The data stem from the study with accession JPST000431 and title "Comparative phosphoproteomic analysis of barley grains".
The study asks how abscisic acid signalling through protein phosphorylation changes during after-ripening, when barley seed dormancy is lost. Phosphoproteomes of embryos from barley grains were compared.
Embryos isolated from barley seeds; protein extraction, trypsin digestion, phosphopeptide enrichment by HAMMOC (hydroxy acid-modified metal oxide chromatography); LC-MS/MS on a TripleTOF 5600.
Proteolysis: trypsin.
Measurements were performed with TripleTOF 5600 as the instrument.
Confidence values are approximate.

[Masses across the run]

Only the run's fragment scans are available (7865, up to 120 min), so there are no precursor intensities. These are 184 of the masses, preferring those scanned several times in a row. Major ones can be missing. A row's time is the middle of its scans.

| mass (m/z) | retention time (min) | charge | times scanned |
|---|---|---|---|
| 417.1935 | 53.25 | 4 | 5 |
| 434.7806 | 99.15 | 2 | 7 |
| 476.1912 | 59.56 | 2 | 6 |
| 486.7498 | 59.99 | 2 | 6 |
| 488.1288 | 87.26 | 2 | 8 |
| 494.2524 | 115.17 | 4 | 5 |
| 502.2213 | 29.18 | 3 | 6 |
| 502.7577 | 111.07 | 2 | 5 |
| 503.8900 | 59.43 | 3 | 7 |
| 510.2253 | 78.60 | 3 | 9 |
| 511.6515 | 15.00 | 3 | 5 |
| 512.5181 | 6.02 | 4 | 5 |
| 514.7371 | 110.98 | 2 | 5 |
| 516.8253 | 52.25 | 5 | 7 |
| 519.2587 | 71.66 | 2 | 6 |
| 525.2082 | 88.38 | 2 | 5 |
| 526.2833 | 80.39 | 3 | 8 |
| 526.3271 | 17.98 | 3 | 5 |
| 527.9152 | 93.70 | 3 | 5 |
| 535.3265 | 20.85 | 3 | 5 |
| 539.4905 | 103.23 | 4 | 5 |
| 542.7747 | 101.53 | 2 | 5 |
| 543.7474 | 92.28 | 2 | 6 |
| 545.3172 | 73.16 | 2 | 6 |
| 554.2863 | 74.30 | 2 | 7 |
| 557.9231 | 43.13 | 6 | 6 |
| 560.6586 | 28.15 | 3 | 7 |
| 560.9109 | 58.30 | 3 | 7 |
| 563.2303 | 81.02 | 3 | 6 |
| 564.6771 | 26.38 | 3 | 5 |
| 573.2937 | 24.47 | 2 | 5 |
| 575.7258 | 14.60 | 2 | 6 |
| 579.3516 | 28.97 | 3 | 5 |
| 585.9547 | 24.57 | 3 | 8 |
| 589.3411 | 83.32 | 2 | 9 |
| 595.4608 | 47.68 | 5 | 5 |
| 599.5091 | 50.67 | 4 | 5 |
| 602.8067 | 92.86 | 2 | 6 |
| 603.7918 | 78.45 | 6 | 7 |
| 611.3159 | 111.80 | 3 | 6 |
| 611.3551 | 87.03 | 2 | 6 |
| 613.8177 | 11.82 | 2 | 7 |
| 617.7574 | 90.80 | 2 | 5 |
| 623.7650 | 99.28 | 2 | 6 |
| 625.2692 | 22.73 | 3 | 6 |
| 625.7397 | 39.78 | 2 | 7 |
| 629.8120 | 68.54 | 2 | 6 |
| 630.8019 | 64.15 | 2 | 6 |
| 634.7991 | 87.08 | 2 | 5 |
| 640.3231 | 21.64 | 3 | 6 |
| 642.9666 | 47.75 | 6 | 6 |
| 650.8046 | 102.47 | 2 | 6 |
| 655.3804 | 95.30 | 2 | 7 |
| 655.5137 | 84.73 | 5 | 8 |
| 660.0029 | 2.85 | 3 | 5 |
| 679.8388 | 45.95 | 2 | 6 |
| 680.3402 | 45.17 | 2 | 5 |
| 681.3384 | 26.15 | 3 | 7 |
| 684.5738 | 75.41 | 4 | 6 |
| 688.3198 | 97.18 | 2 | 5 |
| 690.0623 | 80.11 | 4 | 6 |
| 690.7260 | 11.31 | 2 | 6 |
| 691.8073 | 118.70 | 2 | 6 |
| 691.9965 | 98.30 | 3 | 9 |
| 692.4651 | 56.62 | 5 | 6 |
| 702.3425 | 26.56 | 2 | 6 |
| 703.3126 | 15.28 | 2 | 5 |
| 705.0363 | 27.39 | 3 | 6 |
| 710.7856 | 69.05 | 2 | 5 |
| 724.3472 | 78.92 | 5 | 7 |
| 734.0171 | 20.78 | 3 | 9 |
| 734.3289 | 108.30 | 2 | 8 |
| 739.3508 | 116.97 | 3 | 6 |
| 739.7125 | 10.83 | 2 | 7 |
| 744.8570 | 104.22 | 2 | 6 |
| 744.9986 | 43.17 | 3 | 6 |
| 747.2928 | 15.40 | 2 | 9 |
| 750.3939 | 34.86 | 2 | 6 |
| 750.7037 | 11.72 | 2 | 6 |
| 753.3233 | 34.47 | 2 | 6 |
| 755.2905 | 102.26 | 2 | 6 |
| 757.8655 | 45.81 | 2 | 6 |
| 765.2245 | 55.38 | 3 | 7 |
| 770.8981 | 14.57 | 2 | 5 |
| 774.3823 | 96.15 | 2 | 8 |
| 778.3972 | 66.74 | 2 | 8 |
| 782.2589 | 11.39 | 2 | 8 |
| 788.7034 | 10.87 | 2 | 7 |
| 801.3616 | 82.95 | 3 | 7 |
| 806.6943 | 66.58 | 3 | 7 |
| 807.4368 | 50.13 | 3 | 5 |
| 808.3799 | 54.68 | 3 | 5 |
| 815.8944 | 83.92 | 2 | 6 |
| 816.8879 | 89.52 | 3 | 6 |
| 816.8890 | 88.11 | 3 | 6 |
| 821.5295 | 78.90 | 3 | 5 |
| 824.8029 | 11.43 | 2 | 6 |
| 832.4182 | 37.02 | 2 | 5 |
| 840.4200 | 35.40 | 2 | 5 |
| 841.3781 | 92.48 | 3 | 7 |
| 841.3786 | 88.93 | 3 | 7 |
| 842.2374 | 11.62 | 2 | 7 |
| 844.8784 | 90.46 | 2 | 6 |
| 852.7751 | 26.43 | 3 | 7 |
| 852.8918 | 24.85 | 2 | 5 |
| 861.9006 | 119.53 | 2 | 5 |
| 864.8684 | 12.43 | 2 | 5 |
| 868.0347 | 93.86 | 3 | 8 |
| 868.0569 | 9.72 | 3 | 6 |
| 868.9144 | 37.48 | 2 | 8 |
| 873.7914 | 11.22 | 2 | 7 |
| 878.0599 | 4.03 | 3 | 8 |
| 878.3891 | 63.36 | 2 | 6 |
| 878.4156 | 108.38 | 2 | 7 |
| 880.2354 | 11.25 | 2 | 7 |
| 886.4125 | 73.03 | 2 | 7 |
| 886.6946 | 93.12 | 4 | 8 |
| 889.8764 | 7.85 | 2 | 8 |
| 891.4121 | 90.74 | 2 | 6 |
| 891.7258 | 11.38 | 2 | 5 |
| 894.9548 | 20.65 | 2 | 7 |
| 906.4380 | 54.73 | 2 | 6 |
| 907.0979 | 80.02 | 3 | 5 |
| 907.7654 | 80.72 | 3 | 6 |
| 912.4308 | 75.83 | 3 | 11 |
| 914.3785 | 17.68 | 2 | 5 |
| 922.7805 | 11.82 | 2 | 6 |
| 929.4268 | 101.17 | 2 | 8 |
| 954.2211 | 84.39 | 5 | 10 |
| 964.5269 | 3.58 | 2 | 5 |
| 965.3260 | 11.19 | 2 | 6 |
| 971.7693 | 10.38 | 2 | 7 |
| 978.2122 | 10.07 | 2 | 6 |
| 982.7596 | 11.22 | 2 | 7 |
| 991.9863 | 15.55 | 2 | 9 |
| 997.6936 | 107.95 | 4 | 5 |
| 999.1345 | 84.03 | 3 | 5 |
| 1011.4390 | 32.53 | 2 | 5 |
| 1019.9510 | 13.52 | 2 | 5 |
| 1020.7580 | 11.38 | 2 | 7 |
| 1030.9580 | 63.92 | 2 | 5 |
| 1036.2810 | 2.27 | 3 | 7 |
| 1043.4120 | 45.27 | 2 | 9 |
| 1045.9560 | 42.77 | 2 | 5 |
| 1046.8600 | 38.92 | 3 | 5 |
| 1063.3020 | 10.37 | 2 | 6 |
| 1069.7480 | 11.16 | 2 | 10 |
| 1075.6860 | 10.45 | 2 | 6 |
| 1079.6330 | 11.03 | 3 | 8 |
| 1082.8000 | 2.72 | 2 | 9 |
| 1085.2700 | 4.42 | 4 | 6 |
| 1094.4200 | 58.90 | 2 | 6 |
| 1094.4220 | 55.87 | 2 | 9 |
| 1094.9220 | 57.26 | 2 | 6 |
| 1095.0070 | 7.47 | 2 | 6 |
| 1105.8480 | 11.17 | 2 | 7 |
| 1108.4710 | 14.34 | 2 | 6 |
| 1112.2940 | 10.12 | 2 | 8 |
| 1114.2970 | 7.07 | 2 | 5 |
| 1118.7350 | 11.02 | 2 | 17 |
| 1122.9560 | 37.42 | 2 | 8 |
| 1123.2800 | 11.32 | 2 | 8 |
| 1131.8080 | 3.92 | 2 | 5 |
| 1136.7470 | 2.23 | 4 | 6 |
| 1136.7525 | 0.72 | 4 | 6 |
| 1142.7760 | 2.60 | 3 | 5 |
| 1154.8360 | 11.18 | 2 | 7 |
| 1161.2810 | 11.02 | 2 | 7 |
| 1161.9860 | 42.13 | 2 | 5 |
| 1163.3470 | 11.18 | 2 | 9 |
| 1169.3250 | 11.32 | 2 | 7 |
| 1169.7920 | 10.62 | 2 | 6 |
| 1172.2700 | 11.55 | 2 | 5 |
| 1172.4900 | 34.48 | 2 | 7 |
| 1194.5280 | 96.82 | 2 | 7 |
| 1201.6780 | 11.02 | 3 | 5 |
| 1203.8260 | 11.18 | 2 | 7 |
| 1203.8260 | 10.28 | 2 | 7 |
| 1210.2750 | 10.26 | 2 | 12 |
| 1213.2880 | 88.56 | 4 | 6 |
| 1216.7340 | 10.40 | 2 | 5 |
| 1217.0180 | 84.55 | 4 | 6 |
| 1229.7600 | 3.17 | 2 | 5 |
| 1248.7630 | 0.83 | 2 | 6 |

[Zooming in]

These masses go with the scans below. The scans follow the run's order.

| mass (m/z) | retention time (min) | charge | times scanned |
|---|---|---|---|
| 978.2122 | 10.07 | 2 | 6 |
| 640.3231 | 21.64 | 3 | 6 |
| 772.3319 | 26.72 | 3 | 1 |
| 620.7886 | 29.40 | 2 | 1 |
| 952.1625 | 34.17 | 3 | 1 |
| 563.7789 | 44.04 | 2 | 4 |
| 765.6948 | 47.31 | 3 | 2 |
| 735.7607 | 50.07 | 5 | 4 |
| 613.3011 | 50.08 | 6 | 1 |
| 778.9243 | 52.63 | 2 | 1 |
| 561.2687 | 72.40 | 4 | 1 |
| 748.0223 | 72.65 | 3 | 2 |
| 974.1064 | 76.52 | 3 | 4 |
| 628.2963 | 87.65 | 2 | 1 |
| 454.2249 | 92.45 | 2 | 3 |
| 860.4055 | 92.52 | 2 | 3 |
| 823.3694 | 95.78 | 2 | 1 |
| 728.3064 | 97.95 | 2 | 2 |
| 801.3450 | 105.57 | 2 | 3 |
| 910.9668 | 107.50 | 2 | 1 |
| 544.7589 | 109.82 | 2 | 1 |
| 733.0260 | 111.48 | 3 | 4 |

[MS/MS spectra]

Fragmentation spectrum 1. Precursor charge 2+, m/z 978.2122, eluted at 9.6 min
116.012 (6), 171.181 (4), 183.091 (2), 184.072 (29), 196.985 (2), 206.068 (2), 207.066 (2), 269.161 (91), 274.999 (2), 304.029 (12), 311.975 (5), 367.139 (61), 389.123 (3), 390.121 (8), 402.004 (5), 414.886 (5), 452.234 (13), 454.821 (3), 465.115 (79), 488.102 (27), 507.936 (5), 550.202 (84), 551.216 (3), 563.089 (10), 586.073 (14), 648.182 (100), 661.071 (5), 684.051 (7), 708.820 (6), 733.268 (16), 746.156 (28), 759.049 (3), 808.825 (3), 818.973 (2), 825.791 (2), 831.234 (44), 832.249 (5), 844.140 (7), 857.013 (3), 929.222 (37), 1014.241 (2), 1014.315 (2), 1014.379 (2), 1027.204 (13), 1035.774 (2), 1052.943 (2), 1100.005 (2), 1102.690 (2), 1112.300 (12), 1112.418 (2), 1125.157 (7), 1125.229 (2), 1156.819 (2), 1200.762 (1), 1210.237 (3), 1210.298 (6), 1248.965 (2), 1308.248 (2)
What each peak is: no assignments
Best hit: none found

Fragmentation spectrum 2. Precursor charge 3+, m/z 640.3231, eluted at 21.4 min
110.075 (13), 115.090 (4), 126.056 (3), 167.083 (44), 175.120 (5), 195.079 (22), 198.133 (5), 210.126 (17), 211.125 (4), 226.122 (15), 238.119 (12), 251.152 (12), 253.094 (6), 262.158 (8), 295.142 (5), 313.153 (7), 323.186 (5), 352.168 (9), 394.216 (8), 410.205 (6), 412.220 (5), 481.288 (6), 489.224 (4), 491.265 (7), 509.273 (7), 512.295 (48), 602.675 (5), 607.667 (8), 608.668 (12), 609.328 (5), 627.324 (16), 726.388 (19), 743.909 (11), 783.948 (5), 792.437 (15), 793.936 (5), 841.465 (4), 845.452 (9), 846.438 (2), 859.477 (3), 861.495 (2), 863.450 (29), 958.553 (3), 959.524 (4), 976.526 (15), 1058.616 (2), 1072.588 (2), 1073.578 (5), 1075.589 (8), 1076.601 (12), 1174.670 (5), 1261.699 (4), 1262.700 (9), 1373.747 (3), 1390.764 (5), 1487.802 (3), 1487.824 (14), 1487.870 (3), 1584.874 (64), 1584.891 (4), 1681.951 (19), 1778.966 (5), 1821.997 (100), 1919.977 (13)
What each peak is: y1 +R (175.120); y4 +HLS (512.295); y5 +D (627.324); y6 +V (726.388); y7 +H (863.450); y8 +L (976.526); y9 +V (1075.589); y10 +V (1174.670); y11 +S (1261.699); y13^2+ +PQ (743.909); y14^2+ +P (792.437); b3-H3PO4 (238.119); b9-H3PO4 (845.452); p-H3PO4^3+ (607.667); internal-PQS-H2O (295.142); internal-PQS (313.153); internal-PPQS (410.205); internal-PQSV (412.220); internal-HVDH (489.224); internal-PPQSV (509.273)
Best hit: AS[+79.9663]PPPQSVVLHVDHLSR
Certainty: 0.99
Other candidates: nothing close

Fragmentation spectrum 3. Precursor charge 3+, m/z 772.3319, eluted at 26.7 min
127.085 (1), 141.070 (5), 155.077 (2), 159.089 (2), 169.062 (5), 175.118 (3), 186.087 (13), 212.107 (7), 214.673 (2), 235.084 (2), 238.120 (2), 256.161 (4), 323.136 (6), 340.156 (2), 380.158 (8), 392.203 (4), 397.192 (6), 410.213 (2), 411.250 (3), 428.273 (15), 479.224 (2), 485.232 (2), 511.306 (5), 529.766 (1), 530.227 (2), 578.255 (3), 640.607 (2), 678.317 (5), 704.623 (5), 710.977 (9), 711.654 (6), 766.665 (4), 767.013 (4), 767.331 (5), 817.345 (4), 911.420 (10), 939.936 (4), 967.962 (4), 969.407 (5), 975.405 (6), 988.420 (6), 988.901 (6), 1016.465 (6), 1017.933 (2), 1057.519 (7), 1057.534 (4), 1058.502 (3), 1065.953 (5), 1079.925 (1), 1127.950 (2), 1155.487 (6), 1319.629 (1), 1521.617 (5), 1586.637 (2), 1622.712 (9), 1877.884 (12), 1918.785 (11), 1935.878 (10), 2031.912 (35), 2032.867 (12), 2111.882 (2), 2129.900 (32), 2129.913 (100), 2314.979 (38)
What each peak is: y1 +R (175.118); y3 +PR (428.273); y8 (969.407); y9 +W (1155.487); y9^2+ (578.255); y13^2+ (817.345); y16 +PTS (1918.785); y17^2+ +G (988.420); y18 +G (2032.867); y19 +P (2129.900); b2 +AN (186.087); b4 +PG (340.156); y3-NH3 (411.250); y4-H3PO4 (511.306); y4-H3PO4^2+ (256.161); y9-H3PO4 (1057.519); y11-H3PO4 (1319.629); y14-H3PO4 (1622.712); y19-H3PO4 (2031.912); y19-H2O (2111.882); y19-H3PO4^2+ (1016.465); b2-NH3 (169.062); b4-NH3 (323.136); b5-NH3 (380.158); p-NH3^3+ (766.665); p (2314.979)
Best hit: ANPGGPTSSEFDWSTGDT[+79.9663]PRR
Certainty: 0.98
Other candidates: nothing close

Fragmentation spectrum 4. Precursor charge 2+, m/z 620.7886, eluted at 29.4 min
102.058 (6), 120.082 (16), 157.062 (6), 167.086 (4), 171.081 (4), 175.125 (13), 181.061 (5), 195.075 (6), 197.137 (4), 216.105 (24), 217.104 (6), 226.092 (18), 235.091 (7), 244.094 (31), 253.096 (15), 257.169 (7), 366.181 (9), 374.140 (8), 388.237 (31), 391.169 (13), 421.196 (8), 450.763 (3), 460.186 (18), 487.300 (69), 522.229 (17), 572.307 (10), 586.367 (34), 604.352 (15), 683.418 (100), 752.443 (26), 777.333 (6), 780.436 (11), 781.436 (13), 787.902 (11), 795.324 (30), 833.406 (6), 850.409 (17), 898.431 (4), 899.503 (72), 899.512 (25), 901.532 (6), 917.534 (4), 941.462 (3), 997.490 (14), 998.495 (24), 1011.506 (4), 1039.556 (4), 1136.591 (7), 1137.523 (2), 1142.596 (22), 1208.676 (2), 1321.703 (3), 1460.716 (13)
What each peak is: y3 +NVR (388.237); y4 +V (487.300); y5 +V (586.367); y6 +P (683.418); y7 +S[+79.9663] (850.409); y8 +F (997.490); b2 +NE (244.094); b3 +F (391.169); y7-H3PO4 (752.443); y7-NH3 (833.406); y8-H3PO4 (899.512); b3-NH3 (374.140); b4-H3PO4 (460.186); immonium F (120.082)
Best hit: NEFS[+79.9663]PVVNVR
Certainty: 0.99
Other candidates: nothing close

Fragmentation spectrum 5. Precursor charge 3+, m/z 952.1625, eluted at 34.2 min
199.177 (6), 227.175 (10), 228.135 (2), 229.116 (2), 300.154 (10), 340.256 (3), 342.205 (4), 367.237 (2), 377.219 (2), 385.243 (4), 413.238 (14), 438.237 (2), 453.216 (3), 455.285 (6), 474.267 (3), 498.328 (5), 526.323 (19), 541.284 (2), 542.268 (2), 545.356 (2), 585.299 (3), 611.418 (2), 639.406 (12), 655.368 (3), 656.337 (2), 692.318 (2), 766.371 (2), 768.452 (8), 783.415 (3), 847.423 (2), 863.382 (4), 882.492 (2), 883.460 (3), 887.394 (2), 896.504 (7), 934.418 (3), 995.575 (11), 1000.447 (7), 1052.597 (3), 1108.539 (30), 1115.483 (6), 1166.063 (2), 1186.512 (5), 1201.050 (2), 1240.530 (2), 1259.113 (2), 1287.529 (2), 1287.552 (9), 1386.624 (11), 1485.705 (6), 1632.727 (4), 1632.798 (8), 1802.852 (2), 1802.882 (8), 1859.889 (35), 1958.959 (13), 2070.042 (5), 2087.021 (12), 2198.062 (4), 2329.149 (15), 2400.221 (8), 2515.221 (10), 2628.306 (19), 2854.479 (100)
What each peak is: y3 +MVK (377.219); y6 +AED (692.318); y8 +GN (863.382); y9 +H (1000.447); y10 +D (1115.483); y11 +A (1186.512); y12 +T (1287.552); y13 +V (1386.624); y14 +V (1485.705); y15 +F (1632.798); y17 +GI (1802.882); y18 +G (1859.889); y19 +V (1958.959); y20 +Q (2087.021); y21^2+ +E (1108.539); y22 +I (2329.149); y23 +A (2400.221); y24 +D (2515.221); y25 +L (2628.306); b2 +II (227.175); b3 +L (340.256); b4 +D (455.285); b5 +A (526.323); b6 +I (639.406); b7 +E (768.452); b8 +Q (896.504); b9 +V (995.575); b10 +G (1052.597); y21-H2O (2198.062); a2 (199.177); a5 (498.328); internal-QV (228.135); internal-LD (229.116); internal-LDA (300.154); internal-ILD (342.205); internal-ILDA (413.238)
Best hit: IILDAIEQVGGIFVVTADHGNAEDMVK
Certainty: 0.99
Other candidates: nothing close

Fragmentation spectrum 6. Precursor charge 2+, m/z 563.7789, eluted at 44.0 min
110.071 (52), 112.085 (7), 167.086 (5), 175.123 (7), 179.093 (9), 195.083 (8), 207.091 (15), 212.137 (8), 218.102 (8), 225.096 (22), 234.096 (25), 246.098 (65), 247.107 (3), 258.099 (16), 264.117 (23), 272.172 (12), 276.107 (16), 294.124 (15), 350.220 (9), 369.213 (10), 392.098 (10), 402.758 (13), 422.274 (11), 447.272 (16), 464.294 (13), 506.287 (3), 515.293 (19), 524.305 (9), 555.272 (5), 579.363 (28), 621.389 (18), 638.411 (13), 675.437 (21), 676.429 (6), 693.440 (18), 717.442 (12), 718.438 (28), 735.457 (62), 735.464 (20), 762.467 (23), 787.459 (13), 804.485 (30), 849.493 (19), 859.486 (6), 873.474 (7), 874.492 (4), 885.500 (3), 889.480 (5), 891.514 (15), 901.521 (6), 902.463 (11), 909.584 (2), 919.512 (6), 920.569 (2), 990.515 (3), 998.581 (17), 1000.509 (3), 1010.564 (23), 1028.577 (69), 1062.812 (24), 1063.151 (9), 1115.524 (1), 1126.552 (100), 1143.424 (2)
What each peak is: y2 +PR (272.172); y5 +PLR (638.411); y6 +P (735.464); y7 +S[+79.9663] (902.463); b2 +HS (225.096); b3 +S[+79.9663] (392.098); y5-NH3 (621.389); y6-NH3 (718.438); y7-H3PO4 (804.485); y8-H3PO4 (891.514); b3-H3PO4 (294.124); p-NH3^2+ (555.272); p (1126.552); immonium H (110.071)
Best hit: HSS[+79.9663]PPLRPR
Certainty: 0.99
Other candidates: nothing close

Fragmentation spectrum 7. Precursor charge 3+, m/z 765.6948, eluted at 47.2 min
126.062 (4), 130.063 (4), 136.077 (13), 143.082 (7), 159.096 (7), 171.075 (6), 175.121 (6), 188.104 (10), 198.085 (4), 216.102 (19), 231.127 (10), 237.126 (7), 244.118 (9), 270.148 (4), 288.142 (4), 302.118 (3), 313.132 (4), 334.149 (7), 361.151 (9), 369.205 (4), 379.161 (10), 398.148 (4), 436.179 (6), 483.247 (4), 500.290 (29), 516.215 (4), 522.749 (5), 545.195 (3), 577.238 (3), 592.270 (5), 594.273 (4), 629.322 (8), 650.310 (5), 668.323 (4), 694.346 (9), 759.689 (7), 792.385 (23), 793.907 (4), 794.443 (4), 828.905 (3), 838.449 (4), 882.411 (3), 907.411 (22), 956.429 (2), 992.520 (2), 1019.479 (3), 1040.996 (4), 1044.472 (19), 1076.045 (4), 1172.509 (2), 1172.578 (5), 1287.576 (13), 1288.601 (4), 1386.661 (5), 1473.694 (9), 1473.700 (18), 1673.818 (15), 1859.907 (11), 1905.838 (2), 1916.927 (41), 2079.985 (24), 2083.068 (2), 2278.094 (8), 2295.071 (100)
What each peak is: y1 +R (175.121); y4 +PLD (500.290); y5 +E (629.322); y6 +Y (792.385); y7 +D (907.411); y8 +H (1044.472); y8^2+ (522.749); y9 +K (1172.578); y10 +D (1287.576); y11 +V (1386.661); y12 +S (1473.700); y13^2+ +I (793.907); y14 +S (1673.818); y15 +W (1859.907); y16 +G (1916.927); y17 +Y (2079.985); b3 +NTY (379.161); b4 +G (436.179); y4-NH3 (483.247); y14-NH3^2+ (828.905); b2-H2O (198.085); b3-H2O (361.151); a2 (188.104); p-H2O^3+ (759.689); p (2295.071); immonium Y (136.077)
Best hit: NTYGWSISVDKHDYEPLDR
Certainty: 0.99
Other candidates: nothing close

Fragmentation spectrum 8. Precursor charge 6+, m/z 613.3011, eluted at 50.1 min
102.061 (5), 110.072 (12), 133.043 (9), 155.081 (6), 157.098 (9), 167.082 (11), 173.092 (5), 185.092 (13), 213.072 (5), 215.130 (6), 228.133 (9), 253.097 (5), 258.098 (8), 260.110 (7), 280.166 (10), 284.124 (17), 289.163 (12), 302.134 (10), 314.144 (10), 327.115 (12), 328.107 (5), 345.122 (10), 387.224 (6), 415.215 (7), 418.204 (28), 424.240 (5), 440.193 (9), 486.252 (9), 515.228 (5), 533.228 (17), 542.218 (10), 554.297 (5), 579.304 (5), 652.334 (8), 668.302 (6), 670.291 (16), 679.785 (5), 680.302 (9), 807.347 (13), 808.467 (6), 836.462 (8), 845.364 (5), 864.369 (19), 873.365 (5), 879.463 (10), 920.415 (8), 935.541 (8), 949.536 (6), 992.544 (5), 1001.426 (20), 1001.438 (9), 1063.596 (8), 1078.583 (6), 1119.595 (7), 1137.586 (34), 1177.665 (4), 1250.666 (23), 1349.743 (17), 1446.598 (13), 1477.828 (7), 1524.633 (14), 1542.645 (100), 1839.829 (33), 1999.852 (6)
What each peak is: y3 +GGR (289.163); y4 +E (418.204); y5 +D (533.228); y6 +H (670.291); y7 +H (807.347); y8 +G (864.369); y9 +H (1001.426); y14^2+ (679.785); y16 +PS (1542.645); y19 +PSI (1839.829); y19^2+ (920.415); y20 +C[+57.0215] (1999.852); b2 +AT (173.092); b3 +E (302.134); b4 +I (415.215); b5 +A (486.252); b12 (1137.586); b13 +I (1250.666); b14 +V (1349.743); b15 +Q (1477.828); y5-H2O (515.228); y16-H2O (1524.633); b2-H2O (155.081); b3-H2O (284.124); b12-H2O (1119.595); a4 (387.224); internal-PS-CO (157.098); internal-PS-H2O (167.082); internal-PS (185.092); internal-VQ (228.133); internal-C[+57.0215]PS (345.122); immonium H (110.072); immonium C(cam) (133.043)
Best hit: ATEIAIVTHGSGIVQVVC[+57.0215]PSIPSGAGGDHGHHDEGGR
Certainty: 0.99
Other candidates: nothing close

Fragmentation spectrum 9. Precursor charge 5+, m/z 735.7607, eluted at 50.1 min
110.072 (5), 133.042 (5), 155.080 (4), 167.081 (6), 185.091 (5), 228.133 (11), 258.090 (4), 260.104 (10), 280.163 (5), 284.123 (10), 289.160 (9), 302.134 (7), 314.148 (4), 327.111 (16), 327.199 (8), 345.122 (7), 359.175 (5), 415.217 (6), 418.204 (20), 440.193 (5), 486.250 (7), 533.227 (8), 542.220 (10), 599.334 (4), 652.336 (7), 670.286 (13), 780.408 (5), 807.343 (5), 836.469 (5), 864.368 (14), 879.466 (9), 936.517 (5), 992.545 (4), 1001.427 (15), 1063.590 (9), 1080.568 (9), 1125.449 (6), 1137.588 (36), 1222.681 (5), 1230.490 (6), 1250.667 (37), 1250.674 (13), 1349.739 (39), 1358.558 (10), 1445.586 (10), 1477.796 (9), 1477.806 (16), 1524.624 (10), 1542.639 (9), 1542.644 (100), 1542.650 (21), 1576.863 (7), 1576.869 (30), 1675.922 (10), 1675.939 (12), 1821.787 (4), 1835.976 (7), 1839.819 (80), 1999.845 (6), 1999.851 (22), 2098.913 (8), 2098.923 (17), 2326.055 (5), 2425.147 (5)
The same neutral mass as scan 8, in a different charge state and at about the same time. The peaks in common include scan 8's y5, y6, y7, y8, y9, y16, y19 and y20.
What each peak is: y3 +GGR (289.160); y4 +E (418.204); y5 +D (533.227); y6 +H (670.286); y7 +H (807.343); y8 +G (864.368); y9 +H (1001.427); y12 +GGD (1230.490); y14 +GA (1358.558); y15 +S (1445.586); y16 +P (1542.644); y19 +PSI (1839.819); y20 +C[+57.0215] (1999.845); y21 +V (2098.913); y23 +QV (2326.055); b3 +ATE (302.134); b4 +I (415.217); b5 +A (486.250); b6 +I (599.334); b9 +VTH (936.517); b11 +GS (1080.568); b12 +G (1137.588); b13 +I (1250.674); b14 +V (1349.739); b15 +Q (1477.796); b16 +V (1576.869); b17 +V (1675.939); b18 +C[+57.0215] (1835.976); y16-H2O (1524.624); y19-H2O (1821.787); b2-H2O (155.080); b3-H2O (284.123); a13 (1222.681); internal-PS-H2O (167.081); internal-PS (185.091); internal-VQ (228.133); internal-C[+57.0215]P (258.090); internal-VC[+57.0215] (260.104); internal-C[+57.0215]PS-H2O (327.111); internal-VQV (327.199); internal-C[+57.0215]PS (345.122); internal-VVC[+57.0215] (359.175); immonium H (110.072); immonium C(cam) (133.042)
Best hit: ATEIAIVTHGSGIVQVVC[+57.0215]PSIPSGAGGDHGHHDEGGR
Certainty: 0.99
Other candidates: nothing close

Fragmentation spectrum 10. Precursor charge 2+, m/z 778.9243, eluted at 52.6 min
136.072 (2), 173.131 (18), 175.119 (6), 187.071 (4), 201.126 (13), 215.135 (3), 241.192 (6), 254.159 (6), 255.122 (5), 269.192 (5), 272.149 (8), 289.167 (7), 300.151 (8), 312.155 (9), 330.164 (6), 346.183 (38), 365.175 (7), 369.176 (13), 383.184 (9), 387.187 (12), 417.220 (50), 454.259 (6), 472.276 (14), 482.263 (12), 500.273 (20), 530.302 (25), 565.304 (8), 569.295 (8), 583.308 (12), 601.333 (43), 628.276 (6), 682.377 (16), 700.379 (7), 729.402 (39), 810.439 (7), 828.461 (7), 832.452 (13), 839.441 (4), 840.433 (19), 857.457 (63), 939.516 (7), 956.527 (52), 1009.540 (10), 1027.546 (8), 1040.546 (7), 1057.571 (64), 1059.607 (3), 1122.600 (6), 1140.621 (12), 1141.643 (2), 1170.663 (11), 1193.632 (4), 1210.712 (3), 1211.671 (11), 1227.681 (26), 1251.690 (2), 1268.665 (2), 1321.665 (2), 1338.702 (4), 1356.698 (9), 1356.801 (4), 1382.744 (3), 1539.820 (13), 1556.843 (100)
What each peak is: y1 +R (175.119); y2 +N (289.167); y3 +G (346.183); y4 +A (417.220); y5 +L (530.302); y6 +A (601.333); y7 +Q (729.402); y8 +Q (857.457); y9 +V (956.527); y10 +T (1057.571); y11 +L (1170.663); y12 +G (1227.681); y13 +E (1356.698); b2 +SL (201.126); b3 +E (330.164); b4 +G (387.187); b5 +L (500.273); b7 +TV (700.379); b8 +Q (828.461); b10 +QA (1027.546); b11 +L (1140.621); b12 +A (1211.671); b13 +G (1268.665); b14 +N (1382.744); y8-NH3 (840.433); y9-NH3 (939.516); y10-NH3 (1040.546); y13-H2O (1338.702); b3-H2O (312.155); b4-H2O (369.176); b5-H2O (482.263); b6-H2O (583.308); b7-H2O (682.377); b8-H2O (810.439); b10-H2O (1009.540); b11-H2O (1122.600); b12-H2O (1193.632); a2 (173.131); a5 (472.276); p (1556.843); internal-EG (187.071)
Best hit: SLEGLTVQQALAGNR
Certainty: 0.99
Other candidates: nothing close

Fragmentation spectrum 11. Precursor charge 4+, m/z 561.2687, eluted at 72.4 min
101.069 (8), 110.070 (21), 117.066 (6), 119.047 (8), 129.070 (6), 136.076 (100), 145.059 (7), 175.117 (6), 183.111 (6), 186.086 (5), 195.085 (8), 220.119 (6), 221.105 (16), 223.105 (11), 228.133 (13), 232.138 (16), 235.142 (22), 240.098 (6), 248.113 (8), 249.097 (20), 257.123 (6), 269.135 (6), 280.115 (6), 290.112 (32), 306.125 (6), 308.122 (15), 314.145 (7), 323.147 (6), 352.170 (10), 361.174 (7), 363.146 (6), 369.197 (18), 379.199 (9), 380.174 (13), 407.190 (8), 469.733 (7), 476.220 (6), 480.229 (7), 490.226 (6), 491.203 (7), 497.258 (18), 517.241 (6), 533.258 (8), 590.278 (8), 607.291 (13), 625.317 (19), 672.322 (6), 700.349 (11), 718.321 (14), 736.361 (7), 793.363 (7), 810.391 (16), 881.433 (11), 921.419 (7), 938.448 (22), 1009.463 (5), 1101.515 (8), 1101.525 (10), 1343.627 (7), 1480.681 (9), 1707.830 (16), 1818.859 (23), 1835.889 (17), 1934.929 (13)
What each peak is: y1 +R (175.117); y2 +G (232.138); y3 +H (369.197); y4 +Q (497.258); y5 +Q (625.317); y7 +GQ (810.391); y8 +A (881.433); y9 +G (938.448); y9^2+ (469.733); y10 +Y (1101.515); y13 +GGQ (1343.627); y13^2+ (672.322); y14 +H (1480.681); y16 +VQ (1707.830); y17 +Q (1835.889); y18 +V (1934.929); b2 +GS (145.059); b3 +Y (308.122); b4 +V (407.190); y3-NH3 (352.170); y4-NH3 (480.229); y6-NH3 (736.361); y7-NH3 (793.363); y9-NH3 (921.419); y17-NH3 (1818.859); b3-H2O (290.112); b5-H2O (517.241); a2 (117.066); a4 (379.199); internal-GQ (186.086); internal-HG (195.085); internal-VQ (228.133); internal-QQ (257.123); internal-GQQ (314.145); internal-QHG (323.147); immonium Q (101.069); immonium H (110.070); immonium Y (136.076)
Best hit: GSYVQVQHGGQYGAGQQQHGR
Certainty: 0.99
Other candidates: nothing close

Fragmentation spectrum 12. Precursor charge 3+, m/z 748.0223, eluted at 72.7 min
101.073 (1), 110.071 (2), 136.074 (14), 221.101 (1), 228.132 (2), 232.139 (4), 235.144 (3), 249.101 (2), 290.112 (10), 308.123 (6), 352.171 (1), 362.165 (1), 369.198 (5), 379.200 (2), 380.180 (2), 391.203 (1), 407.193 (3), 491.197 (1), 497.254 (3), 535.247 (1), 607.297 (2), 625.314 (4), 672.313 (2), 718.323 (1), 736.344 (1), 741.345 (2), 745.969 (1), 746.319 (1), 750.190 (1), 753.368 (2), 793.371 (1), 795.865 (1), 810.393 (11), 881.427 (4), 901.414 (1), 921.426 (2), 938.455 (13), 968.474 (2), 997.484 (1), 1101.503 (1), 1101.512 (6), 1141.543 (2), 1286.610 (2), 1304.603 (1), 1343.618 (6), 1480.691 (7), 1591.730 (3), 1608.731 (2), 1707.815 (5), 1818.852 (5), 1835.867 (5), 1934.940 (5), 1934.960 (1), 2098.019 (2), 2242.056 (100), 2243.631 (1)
The same neutral mass as scan 11, in a different charge state and at about the same time. Recurring here: scan 11's y9, y10, y13, y13^2+, y14, y16, y17 and y18.
What each peak is: y2 +GR (232.139); y3 +H (369.198); y4 +Q (497.254); y5 +Q (625.314); y6 +Q (753.368); y7 +G (810.393); y8 +A (881.427); y9 +G (938.455); y10 +Y (1101.512); y12 +GQ (1286.610); y13 +G (1343.618); y13^2+ (672.313); y14 +H (1480.691); y15 +Q (1608.731); y16 +V (1707.815); y17 +Q (1835.867); y18 +V (1934.940); y19 +Y (2098.019); b3 +GSY (308.123); b4 +V (407.193); b5 +Q (535.247); b11 (1141.543); b12 +Y (1304.603); y3-NH3 (352.171); y6-NH3 (736.344); y7-NH3 (793.371); y9-NH3 (921.426); y15-NH3 (1591.730); y17-NH3 (1818.852); b3-H2O (290.112); a4 (379.200); p (2242.056); internal-VQ (228.132); immonium H (110.071); immonium Y (136.074)
Best hit: GSYVQVQHGGQYGAGQQQHGR
Certainty: 0.99
Other candidates: nothing close

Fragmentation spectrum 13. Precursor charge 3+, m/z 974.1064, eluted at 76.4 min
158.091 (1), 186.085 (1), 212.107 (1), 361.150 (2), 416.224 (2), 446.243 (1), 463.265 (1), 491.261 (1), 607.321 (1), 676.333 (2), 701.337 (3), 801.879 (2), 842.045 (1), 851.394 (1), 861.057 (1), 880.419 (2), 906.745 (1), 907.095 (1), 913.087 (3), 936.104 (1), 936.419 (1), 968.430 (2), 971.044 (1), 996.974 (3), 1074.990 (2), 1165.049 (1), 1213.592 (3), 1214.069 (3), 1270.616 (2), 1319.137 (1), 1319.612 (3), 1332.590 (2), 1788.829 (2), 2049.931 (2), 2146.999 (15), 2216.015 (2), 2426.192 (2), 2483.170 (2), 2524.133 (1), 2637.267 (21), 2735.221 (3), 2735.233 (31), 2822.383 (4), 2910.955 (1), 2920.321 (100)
What each peak is: y7 (701.337); y14 (1332.590); y16^2+ +NR (801.879); y17^2+ +V (851.394); y18 +S (1788.829); y20^2+ +GF (996.974); y21 +G (2049.931); y22 +P (2146.999); y25 +PLS[+79.9663] (2524.133); y27^2+ +GG (1319.612); y28 +P (2735.221); b2 +NA (186.085); b7 (607.321); y23-H3PO4 (2216.015); y24-H3PO4^2+ (1165.049); y25-H3PO4 (2426.192); y25-H3PO4^2+ (1213.592); y26-H3PO4 (2483.170); y27-H3PO4^2+ (1270.616); y28-H3PO4 (2637.267); y28-H3PO4^2+ (1319.137); b8-H3PO4 (676.333); a2 (158.091); p-NH3^3+ (968.430); p (2920.321)
Best hit: NAPGGPLS[+79.9663]PGGFSVNRPGTGGMMPGM[+15.9949]PGAR
Certainty: 0.65
Other candidates: NAPGGPLS[+79.9663]PGGFSVNRPGTGGMMPGMP[+15.9949]GAR - 0.15

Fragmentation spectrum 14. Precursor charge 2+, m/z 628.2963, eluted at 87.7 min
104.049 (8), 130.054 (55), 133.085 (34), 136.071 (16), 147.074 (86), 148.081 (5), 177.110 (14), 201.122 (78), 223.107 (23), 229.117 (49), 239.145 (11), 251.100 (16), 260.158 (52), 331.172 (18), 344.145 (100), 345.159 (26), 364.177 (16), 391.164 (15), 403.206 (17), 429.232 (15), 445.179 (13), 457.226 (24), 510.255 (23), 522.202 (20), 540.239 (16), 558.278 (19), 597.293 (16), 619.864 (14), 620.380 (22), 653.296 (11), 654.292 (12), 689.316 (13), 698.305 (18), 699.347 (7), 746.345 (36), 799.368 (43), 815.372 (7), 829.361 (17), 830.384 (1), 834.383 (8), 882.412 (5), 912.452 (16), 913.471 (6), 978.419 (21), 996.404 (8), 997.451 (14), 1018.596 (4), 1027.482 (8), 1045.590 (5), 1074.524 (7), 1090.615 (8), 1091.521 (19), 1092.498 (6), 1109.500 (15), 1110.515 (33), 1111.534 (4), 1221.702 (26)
What each peak is: y1 +Q (147.074); y2 +I (260.158); y4 +SY (510.255); y6 +GM (698.305); y7 +T (799.368); y8 +I (912.452); y9 +D (1027.482); b2 +DL (229.117); b3 +D (344.145); b4 +I (457.226); b5 +T (558.278); b7 +GM (746.345); b10 +SYI (1109.500); b6-H2O (597.293); b8-H2O (815.372); b9-H2O (978.419); b10-H2O (1091.521); a2 (201.122); a4 (429.232); internal-SY-CO (223.107); internal-SY (251.100)
Best hit: DLDITGMSYIQ
Certainty: 0.99
Other candidates: nothing close

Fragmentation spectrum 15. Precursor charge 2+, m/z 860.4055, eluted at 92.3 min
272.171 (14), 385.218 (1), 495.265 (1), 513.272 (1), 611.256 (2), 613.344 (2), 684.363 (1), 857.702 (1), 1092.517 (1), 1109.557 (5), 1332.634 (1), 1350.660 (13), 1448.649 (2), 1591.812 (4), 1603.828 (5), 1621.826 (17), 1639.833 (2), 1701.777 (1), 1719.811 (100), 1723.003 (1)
What each peak is: y2 +PR (272.171); y5 +AST[+79.9663] (611.256); b3 +RVE (385.218); b6 +VEA (684.363); b11 (1109.557); b14 +AST[+79.9663] (1448.649); y5-H3PO4 (513.272); b11-NH3 (1092.517); b14-H3PO4 (1350.660); p (1719.811)
Best hit: RVEVEAPAAADAST[+79.9663]PR
Certainty: 0.85
Other candidates: RVEVEAPAAADAS[+79.9663]TPR - 0.05

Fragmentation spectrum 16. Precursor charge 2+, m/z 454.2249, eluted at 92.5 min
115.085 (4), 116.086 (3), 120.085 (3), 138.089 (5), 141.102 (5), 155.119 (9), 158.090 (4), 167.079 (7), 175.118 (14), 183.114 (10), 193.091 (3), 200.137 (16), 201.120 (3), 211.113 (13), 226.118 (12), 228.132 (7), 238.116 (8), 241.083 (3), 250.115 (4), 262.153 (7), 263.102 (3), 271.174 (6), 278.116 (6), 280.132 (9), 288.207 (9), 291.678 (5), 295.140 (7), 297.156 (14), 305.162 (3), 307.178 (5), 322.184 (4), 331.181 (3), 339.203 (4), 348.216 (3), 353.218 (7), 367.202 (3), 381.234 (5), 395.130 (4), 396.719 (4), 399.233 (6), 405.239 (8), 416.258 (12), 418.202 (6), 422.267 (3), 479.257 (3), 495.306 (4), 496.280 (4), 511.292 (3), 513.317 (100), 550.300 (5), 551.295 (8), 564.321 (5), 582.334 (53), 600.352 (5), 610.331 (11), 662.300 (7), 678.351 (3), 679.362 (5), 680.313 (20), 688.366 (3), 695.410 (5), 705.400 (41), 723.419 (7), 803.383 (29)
What each peak is: y1 +R (175.118); y2 +I (288.207); y3 +Q (416.258); y4 +P (513.317); y5 +S[+79.9663] (680.313); b2 +NL (228.132); b3 +S[+79.9663] (395.130); y1-NH3 (158.090); y2-NH3 (271.174); y3-NH3 (399.233); y4-NH3 (496.280); y5-H3PO4 (582.334); y5-H2O (662.300); y6-H3PO4 (695.410); y6-H3PO4^2+ (348.216); b3-H3PO4 (297.156); a2 (200.137); p-H3PO4^2+ (405.239); internal-PQ (226.118); internal-PQI (339.203)
Best hit: NLS[+79.9663]PQIR
Certainty: 0.70
Other candidates: INS[+79.9663]PQLR - 0.25

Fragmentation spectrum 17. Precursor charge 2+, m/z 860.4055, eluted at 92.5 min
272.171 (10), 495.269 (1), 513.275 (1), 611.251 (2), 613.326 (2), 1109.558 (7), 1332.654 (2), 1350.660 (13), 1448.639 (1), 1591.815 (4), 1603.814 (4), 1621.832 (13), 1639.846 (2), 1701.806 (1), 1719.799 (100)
The same precursor as scan 15 and at about the same time. Recurring here: that scan's b11, b14, y2 and y5.
What each peak is: y2 +PR (272.171); y5 +AST[+79.9663] (611.251); b5 (613.326); b11 (1109.558); b14 +AST[+79.9663] (1448.639); y5-H3PO4 (513.275); b14-H3PO4 (1350.660); p (1719.799)
Best hit: RVEVEAPAAADAST[+79.9663]PR
Certainty: 0.55
Other candidates: RVEVEAPAAADAS[+79.9663]TPR - 0.05

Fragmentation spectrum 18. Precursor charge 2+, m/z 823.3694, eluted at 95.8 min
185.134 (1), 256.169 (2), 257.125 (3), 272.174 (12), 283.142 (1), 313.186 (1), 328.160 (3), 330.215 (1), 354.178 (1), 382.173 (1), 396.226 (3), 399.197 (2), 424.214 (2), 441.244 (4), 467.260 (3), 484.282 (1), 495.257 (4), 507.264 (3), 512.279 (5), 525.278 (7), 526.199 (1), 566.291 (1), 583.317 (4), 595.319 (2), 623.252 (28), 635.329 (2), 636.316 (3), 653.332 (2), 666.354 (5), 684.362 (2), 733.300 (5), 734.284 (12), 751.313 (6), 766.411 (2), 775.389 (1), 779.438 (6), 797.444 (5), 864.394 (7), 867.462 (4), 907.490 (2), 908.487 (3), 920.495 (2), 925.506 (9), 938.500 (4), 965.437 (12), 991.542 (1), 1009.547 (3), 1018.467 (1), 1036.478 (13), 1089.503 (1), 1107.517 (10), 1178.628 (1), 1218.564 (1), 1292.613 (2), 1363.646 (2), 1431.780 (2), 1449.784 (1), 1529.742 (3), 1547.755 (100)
What each peak is: y2 +PR (272.174); y4 +SS[+79.9663] (526.199); b3 +NVV (313.186); b8 (864.394); b4-H3PO4 (396.226); b8-H3PO4 (766.411)
Best hit: NVVT[+79.9663]VAEAQKSS[+79.9663]PR
Certainty: 0.75
Other candidates: NVVT[+79.9663]VAEAQKS[+79.9663]SPR - 0.15

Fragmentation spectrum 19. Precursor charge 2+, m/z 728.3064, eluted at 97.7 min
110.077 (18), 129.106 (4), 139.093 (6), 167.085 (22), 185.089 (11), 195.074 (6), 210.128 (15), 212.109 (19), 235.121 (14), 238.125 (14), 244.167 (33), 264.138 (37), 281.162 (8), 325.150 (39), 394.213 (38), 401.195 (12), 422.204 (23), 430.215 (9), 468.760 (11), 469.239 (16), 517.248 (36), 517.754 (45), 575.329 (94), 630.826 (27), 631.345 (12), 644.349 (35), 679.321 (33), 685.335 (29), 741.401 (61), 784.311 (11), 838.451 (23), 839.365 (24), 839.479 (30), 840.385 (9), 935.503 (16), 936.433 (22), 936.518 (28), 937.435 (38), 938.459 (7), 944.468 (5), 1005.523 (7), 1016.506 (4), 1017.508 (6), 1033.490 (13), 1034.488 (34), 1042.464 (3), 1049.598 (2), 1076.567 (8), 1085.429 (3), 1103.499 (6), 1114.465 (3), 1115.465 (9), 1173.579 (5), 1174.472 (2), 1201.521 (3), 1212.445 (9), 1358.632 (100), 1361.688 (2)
What each peak is: y2 +PK (244.167); y5 +PPH (575.329); y7 +PS[+79.9663] (839.365); y8 +P (936.433); y9 +P (1033.490); y9^2+ (517.248); b2 +[+42.0106]-AA (185.089); b11 (1212.445); y6-H3PO4 (644.349); y7-H3PO4 (741.401); y8-H3PO4 (838.451); y9-H3PO4 (935.503); b4-H3PO4 (325.150); b5-H3PO4 (422.204); b11-H3PO4 (1114.465); p-H3PO4^2+ (679.321); y9^2+ M+1 (517.754)
Best hit: [+42.0106]-AAAS[+79.9663]PPPS[+79.9663]PPHPK
Certainty: 0.99
Other candidates: nothing close

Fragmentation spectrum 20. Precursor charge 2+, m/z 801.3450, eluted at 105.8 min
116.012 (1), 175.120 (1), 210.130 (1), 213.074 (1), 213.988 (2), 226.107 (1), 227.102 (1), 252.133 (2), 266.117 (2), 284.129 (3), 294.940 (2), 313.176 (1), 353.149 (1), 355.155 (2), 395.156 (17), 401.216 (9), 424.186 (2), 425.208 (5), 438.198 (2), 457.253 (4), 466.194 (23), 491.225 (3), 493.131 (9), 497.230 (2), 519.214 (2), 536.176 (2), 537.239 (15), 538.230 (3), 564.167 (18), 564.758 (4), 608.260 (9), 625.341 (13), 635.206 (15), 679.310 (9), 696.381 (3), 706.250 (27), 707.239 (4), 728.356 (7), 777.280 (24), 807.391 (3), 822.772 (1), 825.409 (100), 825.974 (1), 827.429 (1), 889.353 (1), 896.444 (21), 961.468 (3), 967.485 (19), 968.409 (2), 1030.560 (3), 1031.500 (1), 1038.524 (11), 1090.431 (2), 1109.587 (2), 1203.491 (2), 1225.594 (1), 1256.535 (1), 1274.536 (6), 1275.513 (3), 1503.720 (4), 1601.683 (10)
What each peak is: y1 +R (175.120); y3 +PE (401.216); y6 +PTE (728.356); y7 +P (825.409); y8 +A (896.444); y9 +A (967.485); y10 +A (1038.524); b4 (493.131); b5 +A (564.167); b6 +A (635.206); b7 +A (706.250); b8 +A (777.280); y7-H2O (807.391); b4-H3PO4 (395.156); b5-H3PO4 (466.194); b6-H3PO4 (537.239); b7-H3PO4 (608.260); b8-H3PO4 (679.310); a5 (536.176); p (1601.683); internal-EP (227.102)
Best hit: [+42.0106]-AS[+79.9663]PDAAAAPPTEPER
Certainty: 0.99
Other candidates: nothing close

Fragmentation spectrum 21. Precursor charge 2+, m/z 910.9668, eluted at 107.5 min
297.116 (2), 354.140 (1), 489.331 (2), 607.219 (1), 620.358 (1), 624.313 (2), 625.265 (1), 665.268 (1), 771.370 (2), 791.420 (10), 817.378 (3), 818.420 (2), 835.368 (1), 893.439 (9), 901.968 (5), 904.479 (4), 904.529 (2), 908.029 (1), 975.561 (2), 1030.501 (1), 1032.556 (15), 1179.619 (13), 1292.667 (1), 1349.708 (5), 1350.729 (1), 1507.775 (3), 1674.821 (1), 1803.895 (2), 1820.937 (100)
What each peak is: y8 (791.420); y9 +L (904.479); y11 +GA (1032.556); y12 +F (1179.619); y14 +GL (1349.708); y16 +GT (1507.775); y17^2+ +Q (818.420); b18 (1674.821); b3-NH3 (297.116); b4-NH3 (354.140); b7-H2O (624.313); b8-H2O (771.370); p-H2O^2+ (901.968)
Best hit: GQQGTGLFGALGNMTGAIK
Certainty: 0.90
Other candidates: nothing close

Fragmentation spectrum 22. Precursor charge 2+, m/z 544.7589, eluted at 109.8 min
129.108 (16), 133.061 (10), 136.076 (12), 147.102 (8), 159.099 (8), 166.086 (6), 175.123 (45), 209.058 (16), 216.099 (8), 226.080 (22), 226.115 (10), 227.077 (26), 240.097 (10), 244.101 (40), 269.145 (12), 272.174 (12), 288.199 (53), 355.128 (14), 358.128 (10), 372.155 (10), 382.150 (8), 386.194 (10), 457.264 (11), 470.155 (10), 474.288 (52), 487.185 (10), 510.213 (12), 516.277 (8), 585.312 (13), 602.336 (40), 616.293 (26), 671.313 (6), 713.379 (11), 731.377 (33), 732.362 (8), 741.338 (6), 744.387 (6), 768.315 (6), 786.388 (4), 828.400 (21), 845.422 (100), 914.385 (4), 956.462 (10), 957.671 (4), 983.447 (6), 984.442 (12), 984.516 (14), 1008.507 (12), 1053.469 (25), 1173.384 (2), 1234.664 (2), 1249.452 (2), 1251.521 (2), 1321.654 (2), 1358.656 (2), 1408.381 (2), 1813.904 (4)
What each peak is: y2 +IR (288.199); y3 +W (474.288); y4 +Q (602.336); y5 +E (731.377); y6 +N (845.422); b3 +DQN (358.128); b4 +E (487.185); b7 +QWI (914.385); y3-NH3 (457.264); y4-NH3 (585.312); y5-H2O (713.379); y6-NH3 (828.400); y7-NH3 (956.462); b2-H2O (226.080); b4-NH3 (470.155); a2 (216.099)
Best hit: DQNEQWIR
Certainty: 0.99
Other candidates: nothing close

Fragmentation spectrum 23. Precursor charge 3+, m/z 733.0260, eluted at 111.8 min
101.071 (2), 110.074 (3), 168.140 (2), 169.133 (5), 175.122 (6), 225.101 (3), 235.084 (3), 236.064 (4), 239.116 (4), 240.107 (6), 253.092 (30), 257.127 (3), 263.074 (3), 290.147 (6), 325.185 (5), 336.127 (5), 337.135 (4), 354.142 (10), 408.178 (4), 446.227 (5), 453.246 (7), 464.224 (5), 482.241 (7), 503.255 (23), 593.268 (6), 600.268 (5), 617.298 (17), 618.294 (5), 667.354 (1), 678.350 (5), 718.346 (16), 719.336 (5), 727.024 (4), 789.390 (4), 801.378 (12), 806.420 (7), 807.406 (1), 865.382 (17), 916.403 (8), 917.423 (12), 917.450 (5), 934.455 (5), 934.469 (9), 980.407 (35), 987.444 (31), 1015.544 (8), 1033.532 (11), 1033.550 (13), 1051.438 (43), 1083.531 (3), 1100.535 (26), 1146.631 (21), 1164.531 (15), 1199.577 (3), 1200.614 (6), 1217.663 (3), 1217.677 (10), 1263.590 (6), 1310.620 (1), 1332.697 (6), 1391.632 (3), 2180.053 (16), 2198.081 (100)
What each peak is: y1 +R (175.122); y2 +D (290.147); y5 +GGV (503.255); y6 +N (617.298); y7 +T (718.346); y8 +M[+15.9949] (865.382); y9 +D (980.407); y10 +A (1051.438); y11 +L (1164.531); y12 +V (1263.590); y13 +Q (1391.632); b2 +DH (253.092); b3 +T (354.142); b4 +K (482.241); b6 +PV (678.350); b7 +Q (806.420); b8 +Q (934.469); b9 +V (1033.550); b10 +L (1146.631); b11 +A (1217.663); b12 +D (1332.697); y6-NH3 (600.268); y10-CH4SO (987.444); y11-CH4SO (1100.535); y15-NH3^2+ (801.378); b2-H2O (235.084); b3-H2O (336.127); b4-H2O (464.224); b7-NH3 (789.390); b8-NH3 (917.450); b9-H2O (1015.544); b11-NH3 (1200.614); a2 (225.101); p-H2O^3+ (727.024); internal-HT (239.116); internal-PVQ (325.185); internal-PVQQ (453.246); immonium Q (101.071); immonium H (110.074)
Best hit: DHTKPVQQVLADM[+15.9949]TNGGVDR
Certainty: 0.99
Other candidates: nothing close

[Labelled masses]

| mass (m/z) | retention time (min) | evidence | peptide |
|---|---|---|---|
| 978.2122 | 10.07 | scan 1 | unknown |
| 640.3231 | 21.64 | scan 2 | AS[+79.9663]PPPQSVVLHVDHLSR |
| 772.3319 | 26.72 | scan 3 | ANPGGPTSSEFDWSTGDT[+79.9663]PRR |
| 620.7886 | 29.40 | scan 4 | NEFS[+79.9663]PVVNVR |
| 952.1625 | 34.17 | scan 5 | IILDAIEQVGGIFVVTADHGNAEDMVK |
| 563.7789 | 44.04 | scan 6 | HSS[+79.9663]PPLRPR |
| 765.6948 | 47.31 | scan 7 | NTYGWSISVDKHDYEPLDR |
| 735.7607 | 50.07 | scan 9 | ATEIAIVTHGSGIVQVVC[+57.0215]PSIPSGAGGDHGHHDEGGR |
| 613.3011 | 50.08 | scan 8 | ATEIAIVTHGSGIVQVVC[+57.0215]PSIPSGAGGDHGHHDEGGR |
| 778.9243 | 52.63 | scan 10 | SLEGLTVQQALAGNR |
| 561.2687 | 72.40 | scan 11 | GSYVQVQHGGQYGAGQQQHGR |
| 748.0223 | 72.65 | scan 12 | GSYVQVQHGGQYGAGQQQHGR |
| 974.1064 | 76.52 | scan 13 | NAPGGPLS[+79.9663]PGGFSVNRPGTGGMMPGM[+15.9949]PGAR (uncertain) |
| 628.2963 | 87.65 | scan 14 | DLDITGMSYIQ |
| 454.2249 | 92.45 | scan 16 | NLS[+79.9663]PQIR (uncertain) |
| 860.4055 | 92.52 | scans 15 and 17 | RVEVEAPAAADAST[+79.9663]PR (site uncertain) |
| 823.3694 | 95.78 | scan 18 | NVVT[+79.9663]VAEAQKSS[+79.9663]PR (site uncertain) |
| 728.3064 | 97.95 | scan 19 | [+42.0106]-AAAS[+79.9663]PPPS[+79.9663]PPHPK |
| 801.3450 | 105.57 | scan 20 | [+42.0106]-AS[+79.9663]PDAAAAPPTEPER |
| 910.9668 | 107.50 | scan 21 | GQQGTGLFGALGNMTGAIK |
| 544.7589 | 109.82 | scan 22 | DQNEQWIR |
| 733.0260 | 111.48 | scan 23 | DHTKPVQQVLADM[+15.9949]TNGGVDR |